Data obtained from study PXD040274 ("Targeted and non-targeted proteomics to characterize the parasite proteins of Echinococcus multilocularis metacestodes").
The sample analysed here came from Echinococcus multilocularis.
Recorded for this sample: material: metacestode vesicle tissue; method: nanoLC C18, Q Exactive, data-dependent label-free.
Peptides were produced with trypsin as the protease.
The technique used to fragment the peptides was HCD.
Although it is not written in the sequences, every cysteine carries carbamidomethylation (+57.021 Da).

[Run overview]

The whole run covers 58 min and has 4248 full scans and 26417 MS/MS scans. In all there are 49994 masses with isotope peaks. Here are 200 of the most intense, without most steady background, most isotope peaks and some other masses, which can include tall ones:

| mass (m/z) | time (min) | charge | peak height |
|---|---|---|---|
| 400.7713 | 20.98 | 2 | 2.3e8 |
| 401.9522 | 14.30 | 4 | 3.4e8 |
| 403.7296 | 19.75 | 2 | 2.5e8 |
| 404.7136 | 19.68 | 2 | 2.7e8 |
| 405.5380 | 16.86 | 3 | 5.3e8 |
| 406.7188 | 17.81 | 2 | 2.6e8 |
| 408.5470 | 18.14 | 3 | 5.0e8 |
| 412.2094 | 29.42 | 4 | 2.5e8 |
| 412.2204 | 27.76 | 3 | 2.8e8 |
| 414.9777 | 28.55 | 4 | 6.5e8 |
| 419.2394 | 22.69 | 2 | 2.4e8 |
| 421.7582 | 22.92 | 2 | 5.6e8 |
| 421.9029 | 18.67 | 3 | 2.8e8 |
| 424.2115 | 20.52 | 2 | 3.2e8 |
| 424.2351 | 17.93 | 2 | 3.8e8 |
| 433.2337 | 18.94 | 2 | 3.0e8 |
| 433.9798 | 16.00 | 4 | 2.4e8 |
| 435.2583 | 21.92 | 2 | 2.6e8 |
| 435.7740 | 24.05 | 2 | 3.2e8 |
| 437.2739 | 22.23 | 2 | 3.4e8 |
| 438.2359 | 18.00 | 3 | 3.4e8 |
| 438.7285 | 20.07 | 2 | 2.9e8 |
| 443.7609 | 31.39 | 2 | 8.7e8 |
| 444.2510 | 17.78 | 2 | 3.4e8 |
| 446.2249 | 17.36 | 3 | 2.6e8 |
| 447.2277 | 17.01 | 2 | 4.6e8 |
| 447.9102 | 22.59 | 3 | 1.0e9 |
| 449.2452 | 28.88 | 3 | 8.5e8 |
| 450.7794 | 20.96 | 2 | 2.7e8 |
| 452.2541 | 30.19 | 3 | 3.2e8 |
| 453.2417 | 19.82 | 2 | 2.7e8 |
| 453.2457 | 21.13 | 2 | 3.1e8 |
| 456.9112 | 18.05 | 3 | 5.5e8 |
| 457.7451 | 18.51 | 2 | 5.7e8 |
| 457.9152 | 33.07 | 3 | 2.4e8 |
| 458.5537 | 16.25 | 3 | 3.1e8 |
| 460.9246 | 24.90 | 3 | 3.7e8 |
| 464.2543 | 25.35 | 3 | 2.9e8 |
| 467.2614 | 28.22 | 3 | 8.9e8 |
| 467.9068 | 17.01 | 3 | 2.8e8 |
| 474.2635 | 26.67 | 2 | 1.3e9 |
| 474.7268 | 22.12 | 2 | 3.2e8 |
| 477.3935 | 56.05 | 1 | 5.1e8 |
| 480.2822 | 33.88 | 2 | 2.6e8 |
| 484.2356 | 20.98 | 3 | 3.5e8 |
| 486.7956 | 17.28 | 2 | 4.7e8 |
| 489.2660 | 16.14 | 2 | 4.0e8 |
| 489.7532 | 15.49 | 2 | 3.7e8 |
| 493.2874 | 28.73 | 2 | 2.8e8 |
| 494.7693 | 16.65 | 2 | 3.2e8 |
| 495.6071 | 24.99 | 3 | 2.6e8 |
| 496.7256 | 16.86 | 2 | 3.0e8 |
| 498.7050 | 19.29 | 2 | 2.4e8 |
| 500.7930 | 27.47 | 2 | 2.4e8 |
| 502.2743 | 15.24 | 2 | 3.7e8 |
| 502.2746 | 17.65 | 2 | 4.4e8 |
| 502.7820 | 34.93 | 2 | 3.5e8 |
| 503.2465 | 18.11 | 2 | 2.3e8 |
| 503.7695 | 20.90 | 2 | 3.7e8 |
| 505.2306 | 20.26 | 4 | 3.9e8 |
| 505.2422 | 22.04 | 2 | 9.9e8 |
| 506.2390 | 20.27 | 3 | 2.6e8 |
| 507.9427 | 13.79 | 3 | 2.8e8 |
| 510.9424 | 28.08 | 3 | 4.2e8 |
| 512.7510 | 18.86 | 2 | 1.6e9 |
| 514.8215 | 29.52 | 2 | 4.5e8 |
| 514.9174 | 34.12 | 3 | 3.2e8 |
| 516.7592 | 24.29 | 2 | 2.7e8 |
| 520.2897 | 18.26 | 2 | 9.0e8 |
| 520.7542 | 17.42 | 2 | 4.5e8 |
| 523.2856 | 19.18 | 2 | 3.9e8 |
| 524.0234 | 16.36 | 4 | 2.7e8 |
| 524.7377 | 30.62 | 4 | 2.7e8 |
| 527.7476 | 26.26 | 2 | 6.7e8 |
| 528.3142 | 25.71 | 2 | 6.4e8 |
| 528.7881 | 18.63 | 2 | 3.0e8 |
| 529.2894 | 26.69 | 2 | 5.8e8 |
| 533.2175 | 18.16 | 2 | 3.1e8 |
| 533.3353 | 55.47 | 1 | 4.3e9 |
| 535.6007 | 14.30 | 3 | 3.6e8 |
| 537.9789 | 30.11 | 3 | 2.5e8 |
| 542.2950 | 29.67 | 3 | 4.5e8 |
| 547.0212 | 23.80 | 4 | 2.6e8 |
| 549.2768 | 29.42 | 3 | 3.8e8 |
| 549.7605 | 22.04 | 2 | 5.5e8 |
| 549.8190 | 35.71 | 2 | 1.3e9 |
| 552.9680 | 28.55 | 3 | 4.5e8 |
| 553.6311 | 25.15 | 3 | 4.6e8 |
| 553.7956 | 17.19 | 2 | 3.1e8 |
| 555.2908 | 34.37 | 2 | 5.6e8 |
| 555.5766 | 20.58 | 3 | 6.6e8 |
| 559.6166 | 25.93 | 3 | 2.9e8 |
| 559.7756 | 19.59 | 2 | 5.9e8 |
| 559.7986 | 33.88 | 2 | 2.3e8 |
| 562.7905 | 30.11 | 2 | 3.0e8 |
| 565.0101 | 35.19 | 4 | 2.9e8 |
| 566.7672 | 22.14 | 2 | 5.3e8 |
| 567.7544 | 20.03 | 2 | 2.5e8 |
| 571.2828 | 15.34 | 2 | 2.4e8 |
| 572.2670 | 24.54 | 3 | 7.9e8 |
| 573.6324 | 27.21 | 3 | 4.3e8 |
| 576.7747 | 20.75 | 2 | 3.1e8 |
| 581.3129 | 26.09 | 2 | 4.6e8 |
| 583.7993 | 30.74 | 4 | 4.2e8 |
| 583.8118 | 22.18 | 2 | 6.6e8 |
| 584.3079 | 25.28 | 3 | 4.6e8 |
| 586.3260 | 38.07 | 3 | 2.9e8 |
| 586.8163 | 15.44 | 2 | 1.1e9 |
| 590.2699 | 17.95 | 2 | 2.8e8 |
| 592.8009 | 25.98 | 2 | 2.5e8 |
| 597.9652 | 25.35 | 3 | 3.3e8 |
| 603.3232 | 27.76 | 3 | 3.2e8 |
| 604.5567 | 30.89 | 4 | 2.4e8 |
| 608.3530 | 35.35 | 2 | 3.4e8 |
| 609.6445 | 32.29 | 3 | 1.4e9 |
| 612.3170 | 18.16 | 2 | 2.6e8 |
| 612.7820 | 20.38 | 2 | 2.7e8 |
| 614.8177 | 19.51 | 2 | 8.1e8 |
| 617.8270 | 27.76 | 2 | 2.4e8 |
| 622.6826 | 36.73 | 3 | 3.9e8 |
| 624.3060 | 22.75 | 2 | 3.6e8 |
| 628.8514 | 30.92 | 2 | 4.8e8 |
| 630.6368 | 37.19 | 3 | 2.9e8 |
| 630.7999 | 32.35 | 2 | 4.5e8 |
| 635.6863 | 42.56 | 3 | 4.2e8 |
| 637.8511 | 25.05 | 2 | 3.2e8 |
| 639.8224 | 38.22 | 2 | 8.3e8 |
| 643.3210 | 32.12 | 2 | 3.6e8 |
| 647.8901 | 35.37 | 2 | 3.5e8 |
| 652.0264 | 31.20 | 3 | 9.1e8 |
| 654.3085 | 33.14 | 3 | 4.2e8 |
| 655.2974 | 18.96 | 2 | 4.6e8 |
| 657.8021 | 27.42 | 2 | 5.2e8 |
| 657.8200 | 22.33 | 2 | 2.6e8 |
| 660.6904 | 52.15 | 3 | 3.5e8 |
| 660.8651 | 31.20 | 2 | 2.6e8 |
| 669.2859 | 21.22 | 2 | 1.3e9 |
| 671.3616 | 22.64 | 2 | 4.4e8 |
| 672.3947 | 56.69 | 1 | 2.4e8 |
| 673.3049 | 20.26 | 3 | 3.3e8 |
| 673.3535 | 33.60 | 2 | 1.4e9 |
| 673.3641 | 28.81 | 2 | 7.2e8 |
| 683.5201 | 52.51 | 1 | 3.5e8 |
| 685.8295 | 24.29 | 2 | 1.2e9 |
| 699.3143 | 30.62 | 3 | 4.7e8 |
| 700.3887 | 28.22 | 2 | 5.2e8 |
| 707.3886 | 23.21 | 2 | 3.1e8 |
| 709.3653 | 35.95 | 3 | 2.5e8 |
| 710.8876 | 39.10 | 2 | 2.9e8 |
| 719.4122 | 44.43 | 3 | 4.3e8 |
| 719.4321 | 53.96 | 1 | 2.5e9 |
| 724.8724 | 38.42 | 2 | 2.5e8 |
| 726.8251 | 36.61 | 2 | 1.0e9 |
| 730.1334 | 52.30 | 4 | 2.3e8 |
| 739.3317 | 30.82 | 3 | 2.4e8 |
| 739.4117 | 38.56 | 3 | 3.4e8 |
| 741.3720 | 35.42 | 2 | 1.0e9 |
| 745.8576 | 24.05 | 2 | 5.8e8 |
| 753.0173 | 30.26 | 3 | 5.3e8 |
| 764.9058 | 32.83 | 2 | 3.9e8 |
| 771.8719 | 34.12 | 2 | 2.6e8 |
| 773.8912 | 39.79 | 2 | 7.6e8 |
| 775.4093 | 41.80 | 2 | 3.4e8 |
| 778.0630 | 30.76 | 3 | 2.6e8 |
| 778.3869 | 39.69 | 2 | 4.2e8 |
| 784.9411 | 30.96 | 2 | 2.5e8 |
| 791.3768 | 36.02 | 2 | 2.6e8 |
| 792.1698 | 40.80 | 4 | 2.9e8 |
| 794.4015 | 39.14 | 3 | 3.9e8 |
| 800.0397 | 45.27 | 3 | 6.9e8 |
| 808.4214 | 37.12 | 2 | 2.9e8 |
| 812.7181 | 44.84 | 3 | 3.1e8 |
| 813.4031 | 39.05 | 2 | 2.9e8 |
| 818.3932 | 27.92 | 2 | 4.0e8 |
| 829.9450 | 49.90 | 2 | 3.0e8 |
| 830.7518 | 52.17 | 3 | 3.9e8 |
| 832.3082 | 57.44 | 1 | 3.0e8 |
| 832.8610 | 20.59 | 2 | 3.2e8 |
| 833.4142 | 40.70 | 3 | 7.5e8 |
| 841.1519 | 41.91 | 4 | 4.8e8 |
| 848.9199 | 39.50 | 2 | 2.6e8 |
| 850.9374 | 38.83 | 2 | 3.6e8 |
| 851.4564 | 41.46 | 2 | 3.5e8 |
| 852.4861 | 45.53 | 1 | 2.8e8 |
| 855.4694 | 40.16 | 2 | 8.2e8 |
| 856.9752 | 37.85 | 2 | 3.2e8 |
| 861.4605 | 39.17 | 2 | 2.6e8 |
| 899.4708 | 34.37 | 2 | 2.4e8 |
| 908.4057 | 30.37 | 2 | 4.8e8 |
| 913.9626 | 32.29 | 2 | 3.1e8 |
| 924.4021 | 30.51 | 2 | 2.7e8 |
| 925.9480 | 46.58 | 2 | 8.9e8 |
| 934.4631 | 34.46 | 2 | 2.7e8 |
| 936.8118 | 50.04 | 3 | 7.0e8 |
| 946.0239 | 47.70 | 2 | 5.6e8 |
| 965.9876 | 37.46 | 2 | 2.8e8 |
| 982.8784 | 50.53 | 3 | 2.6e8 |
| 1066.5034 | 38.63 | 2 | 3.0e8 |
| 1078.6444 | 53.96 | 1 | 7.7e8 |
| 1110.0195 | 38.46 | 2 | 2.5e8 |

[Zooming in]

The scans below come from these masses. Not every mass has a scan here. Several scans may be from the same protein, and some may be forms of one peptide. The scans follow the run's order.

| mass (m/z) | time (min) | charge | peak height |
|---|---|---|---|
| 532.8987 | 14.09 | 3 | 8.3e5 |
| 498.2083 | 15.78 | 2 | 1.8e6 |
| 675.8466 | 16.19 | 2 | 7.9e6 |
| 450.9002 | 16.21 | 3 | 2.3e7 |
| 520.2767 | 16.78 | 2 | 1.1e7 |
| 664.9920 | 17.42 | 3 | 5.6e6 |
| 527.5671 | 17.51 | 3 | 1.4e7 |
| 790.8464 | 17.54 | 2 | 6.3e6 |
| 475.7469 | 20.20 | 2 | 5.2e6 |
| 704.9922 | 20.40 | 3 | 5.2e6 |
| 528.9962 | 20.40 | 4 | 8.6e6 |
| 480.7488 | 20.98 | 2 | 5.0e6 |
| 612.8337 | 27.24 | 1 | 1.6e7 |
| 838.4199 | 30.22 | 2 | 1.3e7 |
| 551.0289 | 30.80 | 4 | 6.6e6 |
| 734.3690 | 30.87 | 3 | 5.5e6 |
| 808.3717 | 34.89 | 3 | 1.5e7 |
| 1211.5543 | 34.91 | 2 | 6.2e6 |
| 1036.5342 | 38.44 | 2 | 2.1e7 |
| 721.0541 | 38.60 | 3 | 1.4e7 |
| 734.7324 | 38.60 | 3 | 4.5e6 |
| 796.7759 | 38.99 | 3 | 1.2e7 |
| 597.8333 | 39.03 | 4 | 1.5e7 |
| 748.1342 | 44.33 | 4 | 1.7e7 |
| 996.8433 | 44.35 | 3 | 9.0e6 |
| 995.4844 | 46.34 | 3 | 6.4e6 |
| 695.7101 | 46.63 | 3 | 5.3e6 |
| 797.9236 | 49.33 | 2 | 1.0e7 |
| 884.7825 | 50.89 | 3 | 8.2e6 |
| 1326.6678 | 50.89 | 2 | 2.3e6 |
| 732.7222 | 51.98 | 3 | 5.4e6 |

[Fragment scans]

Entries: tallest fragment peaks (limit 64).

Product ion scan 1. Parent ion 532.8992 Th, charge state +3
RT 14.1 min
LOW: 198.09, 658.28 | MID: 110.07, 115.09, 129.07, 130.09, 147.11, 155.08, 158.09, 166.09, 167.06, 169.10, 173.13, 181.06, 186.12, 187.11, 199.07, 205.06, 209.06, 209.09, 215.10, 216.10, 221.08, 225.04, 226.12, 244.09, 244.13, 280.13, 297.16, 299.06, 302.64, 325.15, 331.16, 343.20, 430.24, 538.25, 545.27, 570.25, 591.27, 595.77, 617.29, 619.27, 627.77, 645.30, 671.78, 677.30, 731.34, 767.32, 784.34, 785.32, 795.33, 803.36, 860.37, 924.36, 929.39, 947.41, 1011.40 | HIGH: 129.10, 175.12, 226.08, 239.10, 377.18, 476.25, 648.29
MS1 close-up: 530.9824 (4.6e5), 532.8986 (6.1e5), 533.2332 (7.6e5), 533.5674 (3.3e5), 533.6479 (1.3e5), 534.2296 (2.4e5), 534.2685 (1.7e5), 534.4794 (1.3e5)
Fragment assignments: 158.09: y1-NH3, 169.10: internal VS-H2O, 175.12: y1, 187.11: internal VS, 205.06: internal M(+15.99)G, 215.10: internal VD, 216.10: a2, 226.08: b2-H2O, 244.09: b2, 244.13: internal DK, 325.15: b3-H2O, 331.16: internal DKS, 377.18: y3, 476.25: y4, 538.25: y10-CH4SO++, 570.25: y10++, 591.27: y5, 595.77: y11-CH4SO++, 627.77: y11++, 645.30: y12-CH4SO++, 648.29: y6, 677.30: y12++, 784.34: b7-H2O, 785.32: b7-NH3, 795.33: y7, 860.37: y8-CH4SO, 924.36: y8, 947.41: y9-CH4SO, 1011.40: y9
Putative peptide: ENVDKSEM(+15.99)GDVSDR
Match probability: 99%

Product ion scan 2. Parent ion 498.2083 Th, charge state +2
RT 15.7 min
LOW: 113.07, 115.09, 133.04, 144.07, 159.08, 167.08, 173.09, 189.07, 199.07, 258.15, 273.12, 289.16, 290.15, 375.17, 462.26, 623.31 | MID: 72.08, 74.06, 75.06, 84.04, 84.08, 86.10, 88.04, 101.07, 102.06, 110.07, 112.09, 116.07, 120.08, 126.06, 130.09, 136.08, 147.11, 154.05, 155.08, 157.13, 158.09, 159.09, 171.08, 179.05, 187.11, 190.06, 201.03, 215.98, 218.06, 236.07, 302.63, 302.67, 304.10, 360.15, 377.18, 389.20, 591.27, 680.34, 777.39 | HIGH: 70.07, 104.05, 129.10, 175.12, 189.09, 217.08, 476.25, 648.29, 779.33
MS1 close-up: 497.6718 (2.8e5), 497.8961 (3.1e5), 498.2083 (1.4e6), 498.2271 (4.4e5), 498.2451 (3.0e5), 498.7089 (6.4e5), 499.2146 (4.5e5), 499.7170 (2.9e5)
Compared with scan 1, this peptide measures about 601.27 Da lighter. Shared peaks include scan 1's y1, y3, y4, y5 and y6.
Fragment assignments: 72.08: immonium V, 84.04: immonium E-H2O, 88.04: immonium D, 102.06: immonium E, 104.05: immonium M, 112.09: immonium R-NH3, 158.09: y1-NH3, 175.12: y1, 187.11: internal VS, 189.07: internal MG, 189.09: a2, 199.07: b2-H2O, 217.08: b2, 273.12: y2-NH3, 290.15: y2, 304.10: internal MGD, 360.15: y3-NH3, 377.18: y3, 476.25: y4, 591.27: y5, 648.29: y6, 779.33: y7
Putative peptide: SEMGDVSDR
Match probability: 99%

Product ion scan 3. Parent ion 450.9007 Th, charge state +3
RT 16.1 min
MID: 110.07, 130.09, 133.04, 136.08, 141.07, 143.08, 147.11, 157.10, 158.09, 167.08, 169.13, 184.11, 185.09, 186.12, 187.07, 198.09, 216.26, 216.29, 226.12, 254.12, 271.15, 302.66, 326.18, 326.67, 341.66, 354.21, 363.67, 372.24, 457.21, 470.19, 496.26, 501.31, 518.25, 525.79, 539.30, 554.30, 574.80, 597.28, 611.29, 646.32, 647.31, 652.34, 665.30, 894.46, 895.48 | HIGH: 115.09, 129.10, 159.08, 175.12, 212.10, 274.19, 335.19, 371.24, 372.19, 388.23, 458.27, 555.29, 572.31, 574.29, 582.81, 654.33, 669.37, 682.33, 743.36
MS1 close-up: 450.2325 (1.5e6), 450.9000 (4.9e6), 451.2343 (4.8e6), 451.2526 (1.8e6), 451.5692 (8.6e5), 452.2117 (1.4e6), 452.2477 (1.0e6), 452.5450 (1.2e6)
Fragment assignments: 157.10: internal SP-CO, 158.09: y1-NH3, 159.08: a2, 167.08: internal SP-H2O, 175.12: y1, 184.11: internal PN-CO, 185.09: internal SP, 186.12: y3++, 187.07: b2, 212.10: internal PN, 226.12: internal PGA, 271.15: internal NR, 274.19: y2, 326.18: y6-H2O++, 326.67: y6-NH3++, 335.19: y6++, 341.66: b7++, 354.21: y3-NH3, 371.24: y3, 457.21: b4, 458.27: y4, 525.79: y10++, 554.30: y5-H2O, 555.29: y5-NH3, 572.31: y5, 574.29: y11-NH3++, 582.81: y11++, 611.29: b6, 652.34: y6-NH3, 654.33: a7, 665.30: b7-NH3, 669.37: y6, 682.33: b7, 894.46: y9
Putative peptide: DANRPGAPNSPVR
Match probability: 99%

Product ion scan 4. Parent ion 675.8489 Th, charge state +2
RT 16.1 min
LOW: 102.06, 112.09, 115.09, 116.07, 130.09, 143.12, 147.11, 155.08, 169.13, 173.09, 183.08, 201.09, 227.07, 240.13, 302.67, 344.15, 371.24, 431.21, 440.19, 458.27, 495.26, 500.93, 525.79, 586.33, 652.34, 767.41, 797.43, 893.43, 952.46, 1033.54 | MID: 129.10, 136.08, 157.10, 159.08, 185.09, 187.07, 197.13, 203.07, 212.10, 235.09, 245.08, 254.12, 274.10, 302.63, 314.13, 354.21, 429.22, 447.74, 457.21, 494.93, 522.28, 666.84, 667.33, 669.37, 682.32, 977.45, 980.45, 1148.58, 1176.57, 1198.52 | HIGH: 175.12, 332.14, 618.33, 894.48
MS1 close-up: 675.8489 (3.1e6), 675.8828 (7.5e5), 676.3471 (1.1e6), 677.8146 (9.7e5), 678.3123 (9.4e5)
The same neutral mass as scan 3, in a different charge state and at about the same time. Shared peaks include that scan's b4, b7, y1, y3, y4, y6, y9 and y10++.
Fragment assignments: 112.09: immonium R-NH3, 155.08: internal PG, 157.10: internal SP-CO, 159.08: a2, 169.13: internal PV-CO, 175.12: y1, 185.09: internal SP, 187.07: b2, 197.13: internal PV, 212.10: internal PN, 354.21: y3-NH3, 371.24: y3, 429.22: a4, 440.19: b4-NH3, 447.74: y9++, 457.21: b4, 458.27: y4, 525.79: y10++, 618.33: y12++, 652.34: y6-NH3, 666.84: parent-H2O++, 667.33: parent-NH3++, 669.37: y6, 682.32: b7, 797.43: y8, 893.43: b9, 894.48: y9, 952.46: a10, 980.45: b10, 1033.54: y10-NH3, 1148.58: a12, 1176.57: b12
Putative peptide: DANRPGAPNSPVR
Match probability: 99%

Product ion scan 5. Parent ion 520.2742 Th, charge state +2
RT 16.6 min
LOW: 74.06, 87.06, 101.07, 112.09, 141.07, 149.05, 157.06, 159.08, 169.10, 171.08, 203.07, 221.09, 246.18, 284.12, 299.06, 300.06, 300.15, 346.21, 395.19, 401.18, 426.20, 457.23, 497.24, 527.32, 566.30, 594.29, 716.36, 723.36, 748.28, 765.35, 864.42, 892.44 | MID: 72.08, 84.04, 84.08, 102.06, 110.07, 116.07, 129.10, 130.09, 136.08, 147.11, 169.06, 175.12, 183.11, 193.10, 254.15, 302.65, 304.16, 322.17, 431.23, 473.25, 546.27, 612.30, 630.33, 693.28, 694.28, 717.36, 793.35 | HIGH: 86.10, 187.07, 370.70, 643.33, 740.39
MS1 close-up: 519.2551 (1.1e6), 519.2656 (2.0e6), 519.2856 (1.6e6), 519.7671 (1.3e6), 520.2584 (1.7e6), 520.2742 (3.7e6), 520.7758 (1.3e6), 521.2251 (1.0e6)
Fragment assignments: 84.04: immonium E-H2O, 84.08: immonium K-NH3, 86.10: immonium L/I, 101.07: immonium Q, 102.06: a1, 129.10: y1-H2O, 130.09: y1-NH3, 147.11: y1, 159.08: a2, 169.06: b2-H2O, 169.10: internal PA, 187.07: b2, 300.15: b3, 322.17: y6++, 346.21: y3, 370.70: y7++, 426.20: internal PAEQ, 546.27: y5, 594.29: internal PPAEQA, 643.33: y6, 723.36: y7-NH3, 740.39: y7
Putative peptide: EGLPPAEQAK
Match probability: 98%

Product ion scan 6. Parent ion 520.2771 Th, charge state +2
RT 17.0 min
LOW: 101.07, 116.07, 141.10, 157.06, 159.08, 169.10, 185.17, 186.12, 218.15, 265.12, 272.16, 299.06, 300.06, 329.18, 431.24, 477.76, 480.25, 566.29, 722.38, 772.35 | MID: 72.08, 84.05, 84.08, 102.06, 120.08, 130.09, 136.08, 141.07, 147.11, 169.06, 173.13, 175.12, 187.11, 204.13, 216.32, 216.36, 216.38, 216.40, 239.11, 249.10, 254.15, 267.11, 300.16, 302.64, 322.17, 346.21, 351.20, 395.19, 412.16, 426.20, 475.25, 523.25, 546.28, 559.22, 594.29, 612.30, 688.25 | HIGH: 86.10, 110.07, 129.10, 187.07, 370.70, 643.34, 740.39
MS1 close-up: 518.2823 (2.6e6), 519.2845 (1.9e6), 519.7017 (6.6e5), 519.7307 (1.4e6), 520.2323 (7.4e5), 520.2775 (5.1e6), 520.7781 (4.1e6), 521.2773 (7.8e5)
The same precursor as scan 5 and at about the same time. Recurring here: scan 5's b3, y1, y3, y5, y6, y6++, y7 and y7++.
Fragment assignments: 84.05: immonium E-H2O, 84.08: immonium K-NH3, 86.10: immonium L/I, 101.07: immonium Q, 102.06: a1, 129.10: y1-H2O, 130.09: y1-NH3, 141.10: internal PA-CO, 147.11: y1, 159.08: a2, 169.06: b2-H2O, 169.10: internal PA, 187.07: b2, 218.15: y2, 272.16: a3, 300.16: b3, 322.17: y6++, 329.18: y3-NH3, 346.21: y3, 370.70: y7++, 395.19: internal PPAE, 426.20: internal PAEQ, 475.25: y4, 523.25: internal PPAEQ, 546.28: y5, 594.29: internal PPAEQA, 643.34: y6, 722.38: y7-H2O, 740.39: y7
Putative peptide: EGLPPAEQAK
Match probability: 99%
Probably mixed in: HEYEEFGK, 2+, precursor 519.73. Ions: 204.13: y2, 267.11: b2, 351.20: y3, 559.22: b4, 688.25: b5, 772.35: y6

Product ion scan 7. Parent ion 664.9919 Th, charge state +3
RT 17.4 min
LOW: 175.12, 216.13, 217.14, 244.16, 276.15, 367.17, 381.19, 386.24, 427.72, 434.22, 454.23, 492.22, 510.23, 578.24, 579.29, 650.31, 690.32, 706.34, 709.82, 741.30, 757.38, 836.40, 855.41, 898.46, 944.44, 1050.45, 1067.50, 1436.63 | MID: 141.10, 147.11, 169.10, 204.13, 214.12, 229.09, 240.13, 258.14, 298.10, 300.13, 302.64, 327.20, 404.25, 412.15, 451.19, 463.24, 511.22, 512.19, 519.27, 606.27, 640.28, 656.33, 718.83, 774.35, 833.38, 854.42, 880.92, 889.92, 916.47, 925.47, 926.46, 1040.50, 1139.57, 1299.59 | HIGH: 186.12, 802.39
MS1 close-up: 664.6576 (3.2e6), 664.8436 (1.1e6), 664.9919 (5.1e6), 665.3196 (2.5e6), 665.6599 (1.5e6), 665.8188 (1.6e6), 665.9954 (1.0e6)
Fragment assignments: 141.10: internal AP-CO, 147.11: y1, 169.10: internal AP, 186.12: a2, 214.12: b2, 258.14: y2-H2O, 276.15: y2, 298.10: internal HC, 327.20: b3, 367.17: internal TQH, 381.19: internal HDK, 386.24: y3-H2O, 404.25: y3, 427.72: y7++, 451.19: internal PTHD, 454.23: y8-H2O++, 463.24: y8++, 510.23: internal HDKE, 519.27: y4, 579.29: internal PTHDK, 650.31: y11++, 656.33: y5, 709.82: y12-H2O++, 718.83: y12++, 757.38: y6, 774.35: y13-NH3++, 833.38: y14++, 854.42: y7, 880.92: y15-H2O++, 889.92: y15++, 925.47: y8, 1040.50: y9, 1050.45: b9-NH3, 1067.50: b9, 1139.57: y10, 1299.59: y11, 1436.63: y12
Putative peptide: NVLTQHCVDAPTHDKEK as its M+1 isotope
Match probability: 99%

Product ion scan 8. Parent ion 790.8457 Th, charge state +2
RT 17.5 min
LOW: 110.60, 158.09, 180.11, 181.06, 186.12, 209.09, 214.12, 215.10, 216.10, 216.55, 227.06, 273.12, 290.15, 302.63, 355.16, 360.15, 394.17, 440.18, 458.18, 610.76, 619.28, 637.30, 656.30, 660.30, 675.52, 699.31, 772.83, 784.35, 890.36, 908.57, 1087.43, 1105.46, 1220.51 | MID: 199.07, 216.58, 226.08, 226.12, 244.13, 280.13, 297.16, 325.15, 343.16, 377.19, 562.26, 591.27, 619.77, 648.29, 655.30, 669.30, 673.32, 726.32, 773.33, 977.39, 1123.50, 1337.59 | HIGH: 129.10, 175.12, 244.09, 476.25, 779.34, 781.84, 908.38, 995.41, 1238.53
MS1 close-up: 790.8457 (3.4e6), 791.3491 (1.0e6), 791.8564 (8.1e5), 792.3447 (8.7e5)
Relative to scan 1, this peptide measures about 16.00 Da lighter. Recurring here: scan 1's b2, y1, y4 and y6. Shifted by that mass, divided by the ion's charge: that scan's y7 to 779.34, y8 to 908.38, y9 to 995.41, y10++ to 562.26, y11++ to 619.77.
Fragment assignments: 158.09: y1-NH3, 175.12: y1, 186.12: internal NV-CO, 214.12: internal NV, 215.10: internal VD, 216.10: a2, 226.08: b2-H2O, 227.06: b2-NH3, 244.09: b2, 244.13: internal DK, 273.12: y2-NH3, 290.15: y2, 325.15: b3-H2O, 343.16: b3, 360.15: y3-NH3, 440.18: b4-H2O, 476.25: y4, 562.26: y10++, 619.77: y11++, 648.29: y6, 655.30: b6-H2O, 660.30: y12-H2O++, 669.30: y12++, 673.32: b6, 726.32: y13++, 779.34: y7, 781.84: parent-H2O++, 784.35: b7-H2O, 890.36: y8-H2O, 908.38: y8, 977.39: y9-H2O, 995.41: y9, 1087.43: b10-H2O, 1123.50: y10, 1220.51: y11-H2O, 1238.53: y11
Putative peptide: ENVDKSEMGDVSDR
Match probability: 99%

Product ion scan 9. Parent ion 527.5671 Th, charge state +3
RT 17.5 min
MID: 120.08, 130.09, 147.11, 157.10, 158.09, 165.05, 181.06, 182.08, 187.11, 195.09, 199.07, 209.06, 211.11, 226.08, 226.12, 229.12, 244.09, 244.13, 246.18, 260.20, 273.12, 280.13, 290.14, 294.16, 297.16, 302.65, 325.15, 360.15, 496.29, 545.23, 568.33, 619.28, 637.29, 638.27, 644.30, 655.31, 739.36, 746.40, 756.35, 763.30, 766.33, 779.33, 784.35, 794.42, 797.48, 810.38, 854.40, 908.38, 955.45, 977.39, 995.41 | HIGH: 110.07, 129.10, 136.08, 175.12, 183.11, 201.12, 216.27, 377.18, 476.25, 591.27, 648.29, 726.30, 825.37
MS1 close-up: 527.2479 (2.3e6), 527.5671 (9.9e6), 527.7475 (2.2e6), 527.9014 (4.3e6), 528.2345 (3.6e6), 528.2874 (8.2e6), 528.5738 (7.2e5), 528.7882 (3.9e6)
The same neutral mass as scan 8, in a different charge state and at about the same time. Recurring here: that scan's b2, y1, y2, y4, y6, y7, y8 and y9.
Fragment assignments: 158.09: y1-NH3, 175.12: y1, 187.11: internal VS, 226.08: b2-H2O, 244.09: b2, 244.13: internal DK, 273.12: y2-NH3, 290.14: y2, 325.15: b3-H2O, 360.15: y3-NH3, 377.18: y3, 476.25: y4, 591.27: y5, 648.29: y6, 655.31: b6-H2O, 779.33: y7, 784.35: b7-H2O, 908.38: y8, 977.39: y9-H2O, 995.41: y9
Putative peptide: ENVDKSEMGDVSDR
Match probability: 99%

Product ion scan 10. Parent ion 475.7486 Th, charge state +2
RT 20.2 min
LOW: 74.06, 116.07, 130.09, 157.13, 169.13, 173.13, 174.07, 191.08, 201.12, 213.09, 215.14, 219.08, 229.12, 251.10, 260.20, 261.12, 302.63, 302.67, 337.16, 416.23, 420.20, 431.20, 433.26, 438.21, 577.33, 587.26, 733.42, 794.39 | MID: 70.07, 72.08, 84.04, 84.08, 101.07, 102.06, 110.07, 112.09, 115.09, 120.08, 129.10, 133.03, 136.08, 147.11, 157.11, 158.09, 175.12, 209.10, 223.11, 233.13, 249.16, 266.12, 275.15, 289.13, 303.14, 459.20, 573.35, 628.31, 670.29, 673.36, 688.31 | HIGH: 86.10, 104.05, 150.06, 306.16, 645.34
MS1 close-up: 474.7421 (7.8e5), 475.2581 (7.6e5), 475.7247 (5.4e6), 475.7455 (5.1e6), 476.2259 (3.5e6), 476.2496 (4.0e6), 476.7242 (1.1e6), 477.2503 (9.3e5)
Fragment assignments: 70.07: immonium P, 86.10: immonium L/I, 104.05: immonium M, 112.09: immonium R-NH3, 136.08: immonium Y, 157.11: y1-H2O, 158.09: y1-NH3, 175.12: y1, 213.09: internal PD, 289.13: y2-NH3, 303.14: b2-NH3, 306.16: y2, 416.23: b3-NH3, 433.26: b3, 628.31: b5-NH3, 645.34: b5, 794.39: y6
Putative peptide: RYLPDMR
Match probability: 99%

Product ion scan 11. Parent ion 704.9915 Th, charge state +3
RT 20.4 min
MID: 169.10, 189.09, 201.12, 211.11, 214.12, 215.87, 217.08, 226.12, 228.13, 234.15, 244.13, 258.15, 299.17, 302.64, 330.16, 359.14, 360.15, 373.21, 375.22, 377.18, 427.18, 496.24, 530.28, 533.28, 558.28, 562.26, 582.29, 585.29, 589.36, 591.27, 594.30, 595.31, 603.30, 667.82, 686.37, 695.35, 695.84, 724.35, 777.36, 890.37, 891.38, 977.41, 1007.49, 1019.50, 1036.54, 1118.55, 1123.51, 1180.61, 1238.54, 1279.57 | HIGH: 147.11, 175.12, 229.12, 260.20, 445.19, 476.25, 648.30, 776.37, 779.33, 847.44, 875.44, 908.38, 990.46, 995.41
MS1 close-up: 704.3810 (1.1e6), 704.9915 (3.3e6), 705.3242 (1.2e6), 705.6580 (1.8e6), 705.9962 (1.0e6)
Compared with scan 9, the neutral mass is about 532.27 Da heavier. Shared peaks include scan 9's y1, y4, y5, y6, y7, y8 and y9. Shifted by that mass: scan 9's b2 to 776.37 (b6 here).
Fragment assignments: 175.12: y1, 189.09: internal SE-CO, 214.12: b2, 217.08: internal SE, 244.13: internal DK, 360.15: b3-NH3, 377.18: b3, 476.25: y4, 533.28: b4, 562.26: y10++, 591.27: y5, 594.30: b10-H2O++, 603.30: b10++, 648.30: y6, 667.82: b11++, 776.37: b6, 779.33: y7, 847.44: a7, 875.44: b7, 890.37: y8-H2O, 908.38: y8, 990.46: b8, 995.41: y9, 1118.55: b9, 1123.51: y10, 1238.54: y11
Putative peptide: VNYRENVDKSEMGDVSDR
Match probability: 99%

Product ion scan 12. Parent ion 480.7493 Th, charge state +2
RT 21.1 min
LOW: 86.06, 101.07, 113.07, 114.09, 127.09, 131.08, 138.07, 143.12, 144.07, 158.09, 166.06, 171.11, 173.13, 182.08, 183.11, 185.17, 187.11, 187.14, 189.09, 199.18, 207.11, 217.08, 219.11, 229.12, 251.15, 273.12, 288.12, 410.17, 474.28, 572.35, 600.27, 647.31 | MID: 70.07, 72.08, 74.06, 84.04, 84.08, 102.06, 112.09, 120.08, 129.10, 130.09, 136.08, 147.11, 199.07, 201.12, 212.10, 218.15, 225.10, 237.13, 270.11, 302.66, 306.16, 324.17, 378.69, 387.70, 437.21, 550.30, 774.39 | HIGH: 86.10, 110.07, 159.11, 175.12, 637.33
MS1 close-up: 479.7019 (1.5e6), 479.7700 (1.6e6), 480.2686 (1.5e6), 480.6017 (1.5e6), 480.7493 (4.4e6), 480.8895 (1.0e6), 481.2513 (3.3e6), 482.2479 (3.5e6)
Fragment assignments: 72.08: immonium V, 86.10: immonium L/I, 110.07: immonium H, 112.09: immonium R-NH3, 120.08: immonium F, 158.09: y1-NH3, 159.11: a2, 173.13: internal SI-CO, 175.12: y1, 183.11: internal SI-H2O, 187.11: b2, 201.12: internal SI, 225.10: internal HS, 237.13: internal VH, 273.12: y2-NH3, 306.16: b3-H2O, 324.17: b3, 378.69: y6-H2O++, 387.70: y6++, 437.21: y3, 550.30: y4, 637.33: y5, 774.39: y6
Putative peptide: SVHSIFDR
Match probability: 99%

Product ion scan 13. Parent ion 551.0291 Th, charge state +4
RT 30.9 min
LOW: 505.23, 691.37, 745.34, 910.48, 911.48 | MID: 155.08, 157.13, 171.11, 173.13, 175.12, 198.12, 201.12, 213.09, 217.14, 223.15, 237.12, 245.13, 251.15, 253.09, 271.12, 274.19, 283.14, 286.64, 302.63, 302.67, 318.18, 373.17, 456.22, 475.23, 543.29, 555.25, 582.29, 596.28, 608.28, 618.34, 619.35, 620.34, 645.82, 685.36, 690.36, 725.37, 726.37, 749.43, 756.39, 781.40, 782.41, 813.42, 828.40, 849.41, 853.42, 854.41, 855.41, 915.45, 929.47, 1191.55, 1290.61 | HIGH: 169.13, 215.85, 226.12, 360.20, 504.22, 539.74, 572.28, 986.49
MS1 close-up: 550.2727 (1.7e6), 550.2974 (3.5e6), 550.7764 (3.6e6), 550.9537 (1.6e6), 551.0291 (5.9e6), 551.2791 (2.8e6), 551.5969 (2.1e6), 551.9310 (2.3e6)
Fragment assignments: 155.08: internal PG, 175.12: y1, 213.09: internal PD, 223.15: a2, 226.12: internal PGA, 251.15: b2, 286.64: y5++, 360.20: y3, 373.17: b6++, 475.23: y4, 504.22: b8++, 539.74: b9++, 555.25: y5-NH3, 572.28: y5, 596.28: b10++, 608.28: b5, 645.82: b11++, 685.36: y6, 745.34: b6, 813.42: y8, 910.48: y9, 911.48: y9 isotope, 1191.55: b10, 1290.61: b11
Putative peptide: HLENNHFDALVPGALPDNAR as its M+1 isotope
Match probability: 99%

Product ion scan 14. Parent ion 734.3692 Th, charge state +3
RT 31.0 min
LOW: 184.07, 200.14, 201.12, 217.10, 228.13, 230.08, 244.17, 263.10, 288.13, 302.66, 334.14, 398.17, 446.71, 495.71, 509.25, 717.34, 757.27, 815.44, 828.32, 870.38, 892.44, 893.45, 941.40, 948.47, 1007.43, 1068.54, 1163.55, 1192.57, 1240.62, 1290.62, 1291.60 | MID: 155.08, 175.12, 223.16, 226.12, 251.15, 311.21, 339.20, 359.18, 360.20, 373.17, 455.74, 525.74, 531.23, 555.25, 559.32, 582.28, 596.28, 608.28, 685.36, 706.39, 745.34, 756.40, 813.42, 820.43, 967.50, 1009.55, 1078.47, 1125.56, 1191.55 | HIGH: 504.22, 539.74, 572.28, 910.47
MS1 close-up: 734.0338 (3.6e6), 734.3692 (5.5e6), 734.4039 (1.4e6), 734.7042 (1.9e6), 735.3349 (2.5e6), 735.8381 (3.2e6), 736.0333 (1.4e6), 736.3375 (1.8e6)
Fragment assignments: 155.08: internal PG, 175.12: y1, 223.16: a2, 226.12: internal PGA, 230.08: internal DN, 251.15: b2, 263.10: internal FD, 334.14: internal FDA, 339.20: internal PGAL, 360.20: y3, 373.17: b6++, 398.17: internal PDNA, 446.71: b7++, 455.74: y9++, 495.71: b8-NH3++, 504.22: b8++, 531.23: b9-NH3++, 539.74: b9++, 555.25: y5-NH3, 572.28: y5, 596.28: b10++, 608.28: b5, 685.36: y6, 717.34: a6, 745.34: b6, 756.40: y7, 813.42: y8, 893.45: y9-NH3, 910.47: y9, 1007.43: b8, 1009.55: y10, 1078.47: b9, 1163.55: a10, 1191.55: b10, 1290.62: b11
Putative peptide: HLENNHFDALVPGALPDNAR as its M+1 isotope
Match probability: 99%

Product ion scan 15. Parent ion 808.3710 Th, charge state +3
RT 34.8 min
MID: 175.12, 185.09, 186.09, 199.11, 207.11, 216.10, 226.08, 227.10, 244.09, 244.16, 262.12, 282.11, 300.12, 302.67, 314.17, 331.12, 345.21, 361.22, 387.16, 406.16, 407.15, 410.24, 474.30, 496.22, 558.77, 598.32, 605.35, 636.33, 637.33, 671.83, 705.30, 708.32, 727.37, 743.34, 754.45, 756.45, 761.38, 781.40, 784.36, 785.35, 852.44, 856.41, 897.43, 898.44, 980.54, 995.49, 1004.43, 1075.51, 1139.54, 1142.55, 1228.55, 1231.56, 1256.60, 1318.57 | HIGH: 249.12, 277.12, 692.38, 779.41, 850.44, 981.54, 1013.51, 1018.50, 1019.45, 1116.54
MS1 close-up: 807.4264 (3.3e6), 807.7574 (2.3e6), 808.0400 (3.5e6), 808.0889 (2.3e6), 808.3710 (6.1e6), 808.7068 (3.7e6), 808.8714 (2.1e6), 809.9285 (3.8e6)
Fragment assignments: 175.12: y1, 216.10: internal NE-CO, 226.08: internal NE-H2O, 244.09: internal NE, 249.12: a2, 262.12: internal FN, 277.12: b2, 361.22: y3, 406.16: b3, 407.15: internal NEY, 474.30: y4, 605.35: y5, 692.38: y6, 705.30: b12++, 779.41: y7, 850.44: y8, 995.49: y9-H2O, 1013.51: y9, 1019.45: b9, 1142.55: y10, 1256.60: y11
Putative peptide: FEEGEKNNAFNEYASSMISVR as its M+1 isotope
Match probability: 99%

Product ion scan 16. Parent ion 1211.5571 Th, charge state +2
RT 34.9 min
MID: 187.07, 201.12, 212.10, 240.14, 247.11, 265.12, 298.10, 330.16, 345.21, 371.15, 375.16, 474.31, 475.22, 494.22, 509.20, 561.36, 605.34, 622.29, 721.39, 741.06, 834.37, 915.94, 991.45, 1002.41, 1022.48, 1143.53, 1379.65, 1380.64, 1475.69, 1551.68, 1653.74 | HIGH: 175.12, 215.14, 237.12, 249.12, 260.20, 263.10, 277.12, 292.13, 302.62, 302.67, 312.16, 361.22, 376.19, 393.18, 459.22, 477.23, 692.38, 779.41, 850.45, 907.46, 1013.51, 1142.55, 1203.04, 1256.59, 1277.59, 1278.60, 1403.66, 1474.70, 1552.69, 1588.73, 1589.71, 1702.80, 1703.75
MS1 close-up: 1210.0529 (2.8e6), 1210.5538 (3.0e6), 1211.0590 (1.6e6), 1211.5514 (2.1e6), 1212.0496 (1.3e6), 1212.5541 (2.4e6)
Fragment assignments: 175.12: y1, 249.12: a2, 277.12: b2, 361.22: y3, 474.31: y4, 605.34: y5, 692.38: y6, 779.41: y7, 834.37: b7, 850.45: y8, 915.94: y16++, 1002.41: b9-NH3, 1013.51: y9, 1142.55: y10, 1203.04: parent-NH3++, 1256.59: y11, 1403.66: y12, 1474.70: y13, 1588.73: y14, 1702.80: y15
Putative peptide: FEEGEKNNAFNEYASSMISVR
Match probability: 99%

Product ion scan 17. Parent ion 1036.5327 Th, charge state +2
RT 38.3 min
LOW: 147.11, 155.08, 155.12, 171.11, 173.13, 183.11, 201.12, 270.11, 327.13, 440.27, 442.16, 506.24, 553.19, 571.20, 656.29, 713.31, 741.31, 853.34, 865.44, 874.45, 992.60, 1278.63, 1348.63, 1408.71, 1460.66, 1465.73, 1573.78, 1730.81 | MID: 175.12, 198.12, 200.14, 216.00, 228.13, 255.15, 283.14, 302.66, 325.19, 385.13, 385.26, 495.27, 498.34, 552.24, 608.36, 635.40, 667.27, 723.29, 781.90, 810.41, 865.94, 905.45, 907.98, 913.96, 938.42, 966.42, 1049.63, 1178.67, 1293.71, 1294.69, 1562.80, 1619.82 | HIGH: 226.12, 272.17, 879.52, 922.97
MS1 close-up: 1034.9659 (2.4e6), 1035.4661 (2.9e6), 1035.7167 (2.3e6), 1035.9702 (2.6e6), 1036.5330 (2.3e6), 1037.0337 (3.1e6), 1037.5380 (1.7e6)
Fragment assignments: 155.08: internal GP, 171.11: internal GI, 175.12: y1, 198.12: internal PQ-CO, 200.14: a2, 226.12: internal PQ, 228.13: b2, 255.15: y2-NH3, 270.11: internal PGD, 272.17: y2, 283.14: internal PQG, 325.19: b3, 327.13: internal GPGD, 385.13: internal PGDD, 385.26: y3, 495.27: internal IPFH, 498.34: y4, 552.24: internal PQGPGD, 571.20: internal PGDDEG, 608.36: internal PFHLI, 635.40: y5, 781.90: y14++, 810.41: y15++, 865.44: y16-H2O++, 865.94: y16-NH3++, 874.45: y16++, 879.52: y7, 913.96: y17-H2O++, 922.97: y17++, 992.60: y8, 1049.63: y9, 1178.67: y10, 1293.71: y11, 1408.71: y12, 1465.73: y13, 1562.80: y14, 1619.82: y15
Putative peptide: NLPQGPGDDEGIPFHLIPR
Match probability: 99%

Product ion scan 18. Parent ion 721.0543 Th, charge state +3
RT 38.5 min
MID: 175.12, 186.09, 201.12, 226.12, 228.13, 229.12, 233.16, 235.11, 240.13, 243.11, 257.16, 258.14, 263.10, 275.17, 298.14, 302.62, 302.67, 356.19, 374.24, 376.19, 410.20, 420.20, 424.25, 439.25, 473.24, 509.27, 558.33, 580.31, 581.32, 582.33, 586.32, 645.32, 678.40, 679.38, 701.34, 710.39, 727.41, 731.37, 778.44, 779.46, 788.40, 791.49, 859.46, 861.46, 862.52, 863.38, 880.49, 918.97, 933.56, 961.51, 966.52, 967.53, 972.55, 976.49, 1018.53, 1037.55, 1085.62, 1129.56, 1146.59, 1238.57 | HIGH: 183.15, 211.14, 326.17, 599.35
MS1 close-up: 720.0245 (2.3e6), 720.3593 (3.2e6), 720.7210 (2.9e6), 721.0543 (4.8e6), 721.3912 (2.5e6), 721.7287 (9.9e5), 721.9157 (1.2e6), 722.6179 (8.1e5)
Fragment assignments: 183.15: a2, 211.14: b2, 226.12: internal PGA, 228.13: internal GAV, 257.16: y2-H2O, 258.14: y2-NH3, 275.17: y2, 326.17: internal PLD, 356.19: internal GAVQ, 374.24: y3, 376.19: internal LDF, 420.20: internal QGPH, 439.25: b4, 473.24: internal PLDF, 558.33: a5, 582.33: y6-NH3, 586.32: b5, 599.35: y6, 710.39: y7-NH3, 727.41: y7, 731.37: y14++, 861.46: y16++, 918.97: y17++, 961.51: y9, 1018.53: y10, 1129.56: y11-NH3, 1146.59: y11
Putative peptide: IPLDFIDSLQGPHQPGAVQK as its M+1 isotope
Match probability: 99%

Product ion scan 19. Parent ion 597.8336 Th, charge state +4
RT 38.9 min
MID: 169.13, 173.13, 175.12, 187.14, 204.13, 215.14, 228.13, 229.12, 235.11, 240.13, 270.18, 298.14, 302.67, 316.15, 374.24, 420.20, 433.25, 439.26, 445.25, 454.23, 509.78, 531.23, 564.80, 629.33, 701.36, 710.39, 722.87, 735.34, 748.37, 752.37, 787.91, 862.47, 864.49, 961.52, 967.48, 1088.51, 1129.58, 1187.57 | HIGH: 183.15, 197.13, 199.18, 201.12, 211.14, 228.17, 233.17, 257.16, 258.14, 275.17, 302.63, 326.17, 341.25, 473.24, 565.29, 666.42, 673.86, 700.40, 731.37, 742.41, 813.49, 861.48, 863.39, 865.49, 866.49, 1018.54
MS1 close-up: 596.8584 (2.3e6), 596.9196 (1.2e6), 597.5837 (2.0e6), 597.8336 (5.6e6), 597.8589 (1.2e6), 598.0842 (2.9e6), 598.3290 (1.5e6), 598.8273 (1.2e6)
Fragment assignments: 211.14: b2-NH3, 228.13: internal GAV, 228.17: b2, 257.16: y2-H2O, 258.14: y2-NH3, 275.17: y2, 298.14: internal IDS-H2O, 316.15: internal IDS, 326.17: internal PLD, 341.25: b3, 374.24: y3, 420.20: internal QGPH, 439.26: internal IPLD, 473.24: internal PLDF, 509.78: y10++, 565.29: y11-NH3++, 666.42: b6, 673.86: y13++, 710.39: y7-NH3, 722.87: y14-NH3++, 731.37: y14++, 787.91: y15++, 813.49: b7, 961.52: y9, 1018.54: y10, 1129.58: y11-NH3
Putative peptide: VKIPLDFIDSLQGPHQPGAVQK as its M+1 isotope
Match probability: 90%

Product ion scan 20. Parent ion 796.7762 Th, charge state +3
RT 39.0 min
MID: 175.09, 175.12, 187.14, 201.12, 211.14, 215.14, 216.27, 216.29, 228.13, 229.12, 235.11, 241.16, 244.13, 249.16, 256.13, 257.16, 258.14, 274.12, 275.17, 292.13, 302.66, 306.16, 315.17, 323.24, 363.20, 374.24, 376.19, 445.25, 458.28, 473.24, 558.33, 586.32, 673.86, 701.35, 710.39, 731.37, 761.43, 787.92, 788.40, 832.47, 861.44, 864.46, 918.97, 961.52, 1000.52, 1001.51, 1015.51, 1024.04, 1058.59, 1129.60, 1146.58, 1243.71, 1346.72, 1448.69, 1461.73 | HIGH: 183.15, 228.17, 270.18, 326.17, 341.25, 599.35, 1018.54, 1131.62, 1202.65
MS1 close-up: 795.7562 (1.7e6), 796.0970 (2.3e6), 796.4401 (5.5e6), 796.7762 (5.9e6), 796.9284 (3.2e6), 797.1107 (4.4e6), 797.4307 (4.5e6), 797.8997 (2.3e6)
Fragment assignments: 201.12: internal SL, 211.14: b2-NH3, 228.13: internal VQ, 228.17: b2, 229.12: internal LD, 257.16: y2-H2O, 258.14: y2-NH3, 275.17: y2, 323.24: b3-H2O, 326.17: internal PLD, 341.25: b3, 374.24: y3, 376.19: internal LDF, 473.24: internal PLDF, 586.32: internal PLDFI, 599.35: y6, 673.86: y13++, 701.35: internal PLDFID, 710.39: y7-NH3, 731.37: y14++, 787.92: y15++, 861.44: y16++, 864.46: y8, 918.97: y17++, 961.52: y9, 1001.51: y10-NH3, 1015.51: y19-NH3++, 1018.54: y10, 1024.04: y19++, 1146.58: y11, 1346.72: y13, 1461.73: y14
Putative peptide: VKIPLDFIDSLQGPHQPGAVQK as its M+1 isotope
Match probability: 99%

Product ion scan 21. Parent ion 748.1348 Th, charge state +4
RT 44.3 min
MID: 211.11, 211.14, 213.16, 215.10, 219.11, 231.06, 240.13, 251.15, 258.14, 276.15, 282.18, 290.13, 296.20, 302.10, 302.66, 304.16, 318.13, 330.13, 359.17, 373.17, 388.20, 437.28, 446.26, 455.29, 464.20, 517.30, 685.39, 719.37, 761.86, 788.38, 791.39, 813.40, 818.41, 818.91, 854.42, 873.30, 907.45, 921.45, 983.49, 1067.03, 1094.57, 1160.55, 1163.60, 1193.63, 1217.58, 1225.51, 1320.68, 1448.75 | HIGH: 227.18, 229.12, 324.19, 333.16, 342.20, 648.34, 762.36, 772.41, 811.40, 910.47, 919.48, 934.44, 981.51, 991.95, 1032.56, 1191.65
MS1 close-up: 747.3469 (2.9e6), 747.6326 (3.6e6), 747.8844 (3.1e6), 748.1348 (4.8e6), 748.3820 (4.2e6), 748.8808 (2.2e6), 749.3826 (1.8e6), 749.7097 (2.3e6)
Fragment assignments: 211.11: b2-H2O, 229.12: b2, 258.14: y2-H2O, 276.15: y2, 282.18: internal PLA, 302.10: internal DDA, 324.19: b3-H2O, 330.13: internal VDD, 342.20: b3, 437.28: b4-H2O, 446.26: y4, 455.29: b4, 517.30: y5, 648.34: y6, 811.40: y7, 910.47: y8, 981.51: y9, 1067.03: y19++, 1094.57: y10, 1191.65: y11, 1217.58: y22++, 1320.68: y12
Putative peptide: EVILVDDASTMDHLKEPLAVYMAGLEK as its M+2 isotope
Match probability: 99%

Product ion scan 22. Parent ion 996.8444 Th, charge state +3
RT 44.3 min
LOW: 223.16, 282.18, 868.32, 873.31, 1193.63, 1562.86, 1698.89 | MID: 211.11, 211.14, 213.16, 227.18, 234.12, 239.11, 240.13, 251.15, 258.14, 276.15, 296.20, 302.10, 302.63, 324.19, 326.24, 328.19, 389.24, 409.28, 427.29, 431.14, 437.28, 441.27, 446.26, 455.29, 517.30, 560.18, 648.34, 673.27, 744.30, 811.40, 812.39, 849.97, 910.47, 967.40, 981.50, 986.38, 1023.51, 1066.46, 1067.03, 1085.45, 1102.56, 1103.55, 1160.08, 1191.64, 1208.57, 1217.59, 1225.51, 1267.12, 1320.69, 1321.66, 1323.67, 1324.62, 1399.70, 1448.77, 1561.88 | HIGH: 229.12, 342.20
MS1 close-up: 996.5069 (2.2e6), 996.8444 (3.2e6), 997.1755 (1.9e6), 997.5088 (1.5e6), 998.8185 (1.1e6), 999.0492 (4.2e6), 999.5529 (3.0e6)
Fragment assignments: 211.11: b2-H2O, 211.14: internal PL, 213.16: internal VI, 223.16: internal HL-CO, 227.18: internal IL, 229.12: b2, 251.15: internal HL, 258.14: y2-H2O, 276.15: y2, 282.18: internal PLA, 302.10: internal DDA, 324.19: b3-H2O, 326.24: internal VIL, 328.19: internal LVD, 342.20: b3, 389.24: y3, 427.29: a4, 437.28: b4-H2O, 441.27: internal ILVD, 446.26: y4, 455.29: b4, 517.30: y5, 648.34: y6, 811.40: y7, 849.97: y15++, 910.47: y8, 981.50: y9, 1023.51: y18++, 1067.03: y19++, 1102.56: y20++, 1160.08: y21++, 1191.64: y11, 1208.57: y22-H2O++, 1217.59: y22++, 1267.12: y23++, 1320.69: y12, 1323.67: y24++, 1448.77: y13, 1561.88: y14
Putative peptide: EVILVDDASTMDHLKEPLAVYMAGLEK as its M+1 isotope
Match probability: 99%

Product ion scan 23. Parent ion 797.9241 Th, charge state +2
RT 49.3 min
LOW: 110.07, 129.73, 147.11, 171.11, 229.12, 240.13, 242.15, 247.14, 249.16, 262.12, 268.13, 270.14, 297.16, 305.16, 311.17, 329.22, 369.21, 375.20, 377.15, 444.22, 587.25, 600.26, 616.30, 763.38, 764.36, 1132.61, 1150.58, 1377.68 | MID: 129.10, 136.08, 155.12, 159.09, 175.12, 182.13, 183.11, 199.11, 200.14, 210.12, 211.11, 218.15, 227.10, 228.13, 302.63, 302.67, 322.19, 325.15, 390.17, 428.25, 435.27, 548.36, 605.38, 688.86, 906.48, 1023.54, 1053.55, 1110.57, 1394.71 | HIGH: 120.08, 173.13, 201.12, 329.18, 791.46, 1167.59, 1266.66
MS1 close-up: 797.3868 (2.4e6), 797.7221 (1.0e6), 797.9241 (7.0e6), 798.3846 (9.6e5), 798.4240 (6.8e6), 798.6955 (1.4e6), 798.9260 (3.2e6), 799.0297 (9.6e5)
Fragment assignments: 120.08: immonium F, 159.09: immonium W, 171.11: internal GL, 173.13: a2, 175.12: y1, 183.11: b2-H2O, 200.14: internal QV-CO, 201.12: b2, 228.13: internal QV, 242.15: internal IQ, 262.12: internal GGF, 305.16: y2-NH3, 311.17: b3-H2O, 322.19: y2, 329.18: b3, 377.15: internal GGFD, 428.25: b4, 435.27: y3, 548.36: y4, 605.38: y5, 688.86: y12-H2O++, 791.46: y6, 906.48: y7, 1053.55: y8, 1110.57: y9, 1150.58: y10-NH3, 1167.59: y10, 1266.66: y11, 1394.71: y12
Putative peptide: SIQVGGFDWGLIFR
Match probability: 99%

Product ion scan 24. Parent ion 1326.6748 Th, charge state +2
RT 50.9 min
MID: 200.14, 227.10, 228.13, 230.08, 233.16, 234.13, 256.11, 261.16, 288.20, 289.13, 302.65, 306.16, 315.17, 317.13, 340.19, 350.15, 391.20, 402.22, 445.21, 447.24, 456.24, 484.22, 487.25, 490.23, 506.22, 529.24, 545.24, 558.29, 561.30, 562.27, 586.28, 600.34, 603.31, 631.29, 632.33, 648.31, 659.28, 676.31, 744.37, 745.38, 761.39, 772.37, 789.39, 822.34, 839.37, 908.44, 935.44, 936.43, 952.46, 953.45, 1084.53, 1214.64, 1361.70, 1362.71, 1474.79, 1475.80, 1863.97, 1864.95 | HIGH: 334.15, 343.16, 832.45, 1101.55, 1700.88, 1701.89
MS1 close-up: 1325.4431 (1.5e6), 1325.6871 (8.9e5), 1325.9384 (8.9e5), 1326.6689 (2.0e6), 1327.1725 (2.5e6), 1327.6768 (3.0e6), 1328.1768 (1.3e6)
Fragment assignments: 200.14: internal NI-CO, 227.10: internal PE, 228.13: internal NI, 230.08: internal DN, 233.16: internal FI-CO, 261.16: internal FI, 288.20: y2, 306.16: a2, 334.15: b2, 340.19: internal PEL, 343.16: internal IDN, 391.20: internal NIY, 447.24: b3, 456.24: internal IDNI, 487.25: internal PELF, 490.23: internal FIDN, 506.22: internal DNIY, 561.30: y5, 562.27: b4, 600.34: internal PELFI, 632.33: y6, 659.28: b5-NH3, 676.31: b5, 761.39: a6, 772.37: b6-NH3, 789.39: b6, 832.45: y8, 935.44: b7-NH3, 952.46: b7, 1084.53: y11-NH3, 1101.55: y11, 1214.64: y12, 1361.70: y13, 1362.71: y13 isotope, 1474.79: y14, 1475.80: y14 isotope, 1700.88: y16, 1701.89: y16 isotope, 1863.97: y17
Putative peptide: WFIDNIYPELFIPGDSIASGEIR
Match probability: 99%

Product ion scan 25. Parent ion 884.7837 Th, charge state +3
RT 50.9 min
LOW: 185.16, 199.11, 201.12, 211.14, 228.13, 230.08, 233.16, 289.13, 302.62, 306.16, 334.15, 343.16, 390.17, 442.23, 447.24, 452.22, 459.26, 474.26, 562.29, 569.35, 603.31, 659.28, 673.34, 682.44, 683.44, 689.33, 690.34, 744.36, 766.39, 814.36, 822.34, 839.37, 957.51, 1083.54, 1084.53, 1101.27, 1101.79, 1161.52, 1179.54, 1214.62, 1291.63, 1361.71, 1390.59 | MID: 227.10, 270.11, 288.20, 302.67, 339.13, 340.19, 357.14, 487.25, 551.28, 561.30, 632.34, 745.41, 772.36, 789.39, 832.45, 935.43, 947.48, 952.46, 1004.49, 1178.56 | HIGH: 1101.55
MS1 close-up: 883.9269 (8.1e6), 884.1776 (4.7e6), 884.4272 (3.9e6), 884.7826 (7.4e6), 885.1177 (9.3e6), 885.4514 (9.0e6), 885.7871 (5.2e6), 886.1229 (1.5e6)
The same neutral mass as scan 24, in a different charge state and at about the same time. Recurring here: scan 24's b7, y2, y5, y6, y8, y11, y12 and y13.
Fragment assignments: 199.11: internal PE-CO, 201.12: internal SI, 211.14: internal IP, 227.10: internal PE, 228.13: internal NI, 230.08: internal DN, 270.11: internal PGD, 288.20: y2, 306.16: a2, 334.15: b2, 340.19: internal PEL, 343.16: internal IDN, 357.14: internal PGDS, 390.17: internal YPE, 447.24: b3, 474.26: y4, 487.25: internal PELF, 551.28: y11++, 561.30: y5, 632.34: y6, 659.28: b5-NH3, 745.41: y7, 772.36: b6-NH3, 789.39: b6, 832.45: y8, 935.43: b7-NH3, 947.48: y9, 952.46: b7, 1004.49: y10, 1083.54: y11-H2O, 1084.53: y11-NH3, 1101.55: y11, 1161.52: b9-NH3, 1178.56: b9, 1214.62: y12, 1291.63: b10, 1361.71: y13
Putative peptide: WFIDNIYPELFIPGDSIASGEIR
Match probability: 99%

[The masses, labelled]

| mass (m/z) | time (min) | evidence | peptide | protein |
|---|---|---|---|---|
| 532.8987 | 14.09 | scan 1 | ENVDKSEM(+15.99)GDVSDR | Polypeptide N-acetylgalactosaminyltransferase (A0A068YH42) |
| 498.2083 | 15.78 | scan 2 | SEMGDVSDR | Polypeptide N-acetylgalactosaminyltransferase (A0A068YH42) |
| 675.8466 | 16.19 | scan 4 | DANRPGAPNSPVR | Polypeptide N-acetylgalactosaminyltransferase (A0A068YH42) |
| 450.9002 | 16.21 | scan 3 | DANRPGAPNSPVR | Polypeptide N-acetylgalactosaminyltransferase (A0A068YH42) |
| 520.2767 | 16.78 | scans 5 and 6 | EGLPPAEQAK | Polypeptide N-acetylgalactosaminyltransferase (A0A068YH42) |
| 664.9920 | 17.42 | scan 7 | NVLTQHCVDAPTHDKEK as its M+1 isotope | Polypeptide N-acetylgalactosaminyltransferase (A0A068YH42) |
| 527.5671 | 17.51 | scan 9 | ENVDKSEMGDVSDR | Polypeptide N-acetylgalactosaminyltransferase (A0A068YH42) |
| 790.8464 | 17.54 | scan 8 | ENVDKSEMGDVSDR | Polypeptide N-acetylgalactosaminyltransferase (A0A068YH42) |
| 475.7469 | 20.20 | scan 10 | RYLPDMR | Polypeptide N-acetylgalactosaminyltransferase (A0A068YH42) |
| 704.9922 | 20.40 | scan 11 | VNYRENVDKSEMGDVSDR | Polypeptide N-acetylgalactosaminyltransferase (A0A068YH42) |
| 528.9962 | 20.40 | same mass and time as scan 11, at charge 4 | VNYRENVDKSEMGDVSDR | Polypeptide N-acetylgalactosaminyltransferase (A0A068YH42) |
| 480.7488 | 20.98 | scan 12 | SVHSIFDR | Polypeptide N-acetylgalactosaminyltransferase (A0A068YH42) |
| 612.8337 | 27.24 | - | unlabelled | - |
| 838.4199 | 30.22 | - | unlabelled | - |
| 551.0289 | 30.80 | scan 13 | HLENNHFDALVPGALPDNAR as its M+1 isotope | Polypeptide N-acetylgalactosaminyltransferase (A0A068YH42) |
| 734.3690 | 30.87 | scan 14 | HLENNHFDALVPGALPDNAR as its M+1 isotope | Polypeptide N-acetylgalactosaminyltransferase (A0A068YH42) |
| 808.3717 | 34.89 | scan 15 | FEEGEKNNAFNEYASSMISVR as its M+1 isotope | Polypeptide N-acetylgalactosaminyltransferase (A0A068YH42) |
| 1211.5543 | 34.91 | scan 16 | FEEGEKNNAFNEYASSMISVR | Polypeptide N-acetylgalactosaminyltransferase (A0A068YH42) |
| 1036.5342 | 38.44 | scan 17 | NLPQGPGDDEGIPFHLIPR | Polypeptide N-acetylgalactosaminyltransferase (A0A068YH42) |
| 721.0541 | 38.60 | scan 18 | IPLDFIDSLQGPHQPGAVQK as its M+1 isotope | Polypeptide N-acetylgalactosaminyltransferase (A0A068YH42) |
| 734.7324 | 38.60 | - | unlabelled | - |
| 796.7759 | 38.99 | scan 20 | VKIPLDFIDSLQGPHQPGAVQK as its M+1 isotope | Polypeptide N-acetylgalactosaminyltransferase (A0A068YH42) |
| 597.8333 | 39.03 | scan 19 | VKIPLDFIDSLQGPHQPGAVQK as its M+1 isotope | Polypeptide N-acetylgalactosaminyltransferase (A0A068YH42) |
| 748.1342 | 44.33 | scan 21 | EVILVDDASTMDHLKEPLAVYMAGLEK as its M+2 isotope | Polypeptide N-acetylgalactosaminyltransferase (A0A068YH42) |
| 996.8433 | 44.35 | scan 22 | EVILVDDASTMDHLKEPLAVYMAGLEK as its M+1 isotope | Polypeptide N-acetylgalactosaminyltransferase (A0A068YH42) |
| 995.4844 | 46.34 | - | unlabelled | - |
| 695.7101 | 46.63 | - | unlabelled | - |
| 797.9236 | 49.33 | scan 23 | SIQVGGFDWGLIFR | Polypeptide N-acetylgalactosaminyltransferase (A0A068YH42) |
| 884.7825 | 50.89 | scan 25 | WFIDNIYPELFIPGDSIASGEIR | Polypeptide N-acetylgalactosaminyltransferase (A0A068YH42) |
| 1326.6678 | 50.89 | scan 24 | WFIDNIYPELFIPGDSIASGEIR | Polypeptide N-acetylgalactosaminyltransferase (A0A068YH42) |
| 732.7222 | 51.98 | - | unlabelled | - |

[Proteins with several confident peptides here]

- Scans 1, 2, 3, 4, 5, 6, 7, 8, 9, 10, 11, 12, 13, 14, 15, 16, 17, 18, 19, 20, 21, 22, 23, 24 and 25: 16 peptides of Polypeptide N-acetylgalactosaminyltransferase (EmuJ_001035700, A0A068YH42). These scans cover residues 56-97, 143-161, 186-223, 256-263, 271-297, 375-388, 396-408, 507-524 and 538-577 of its 684 residues.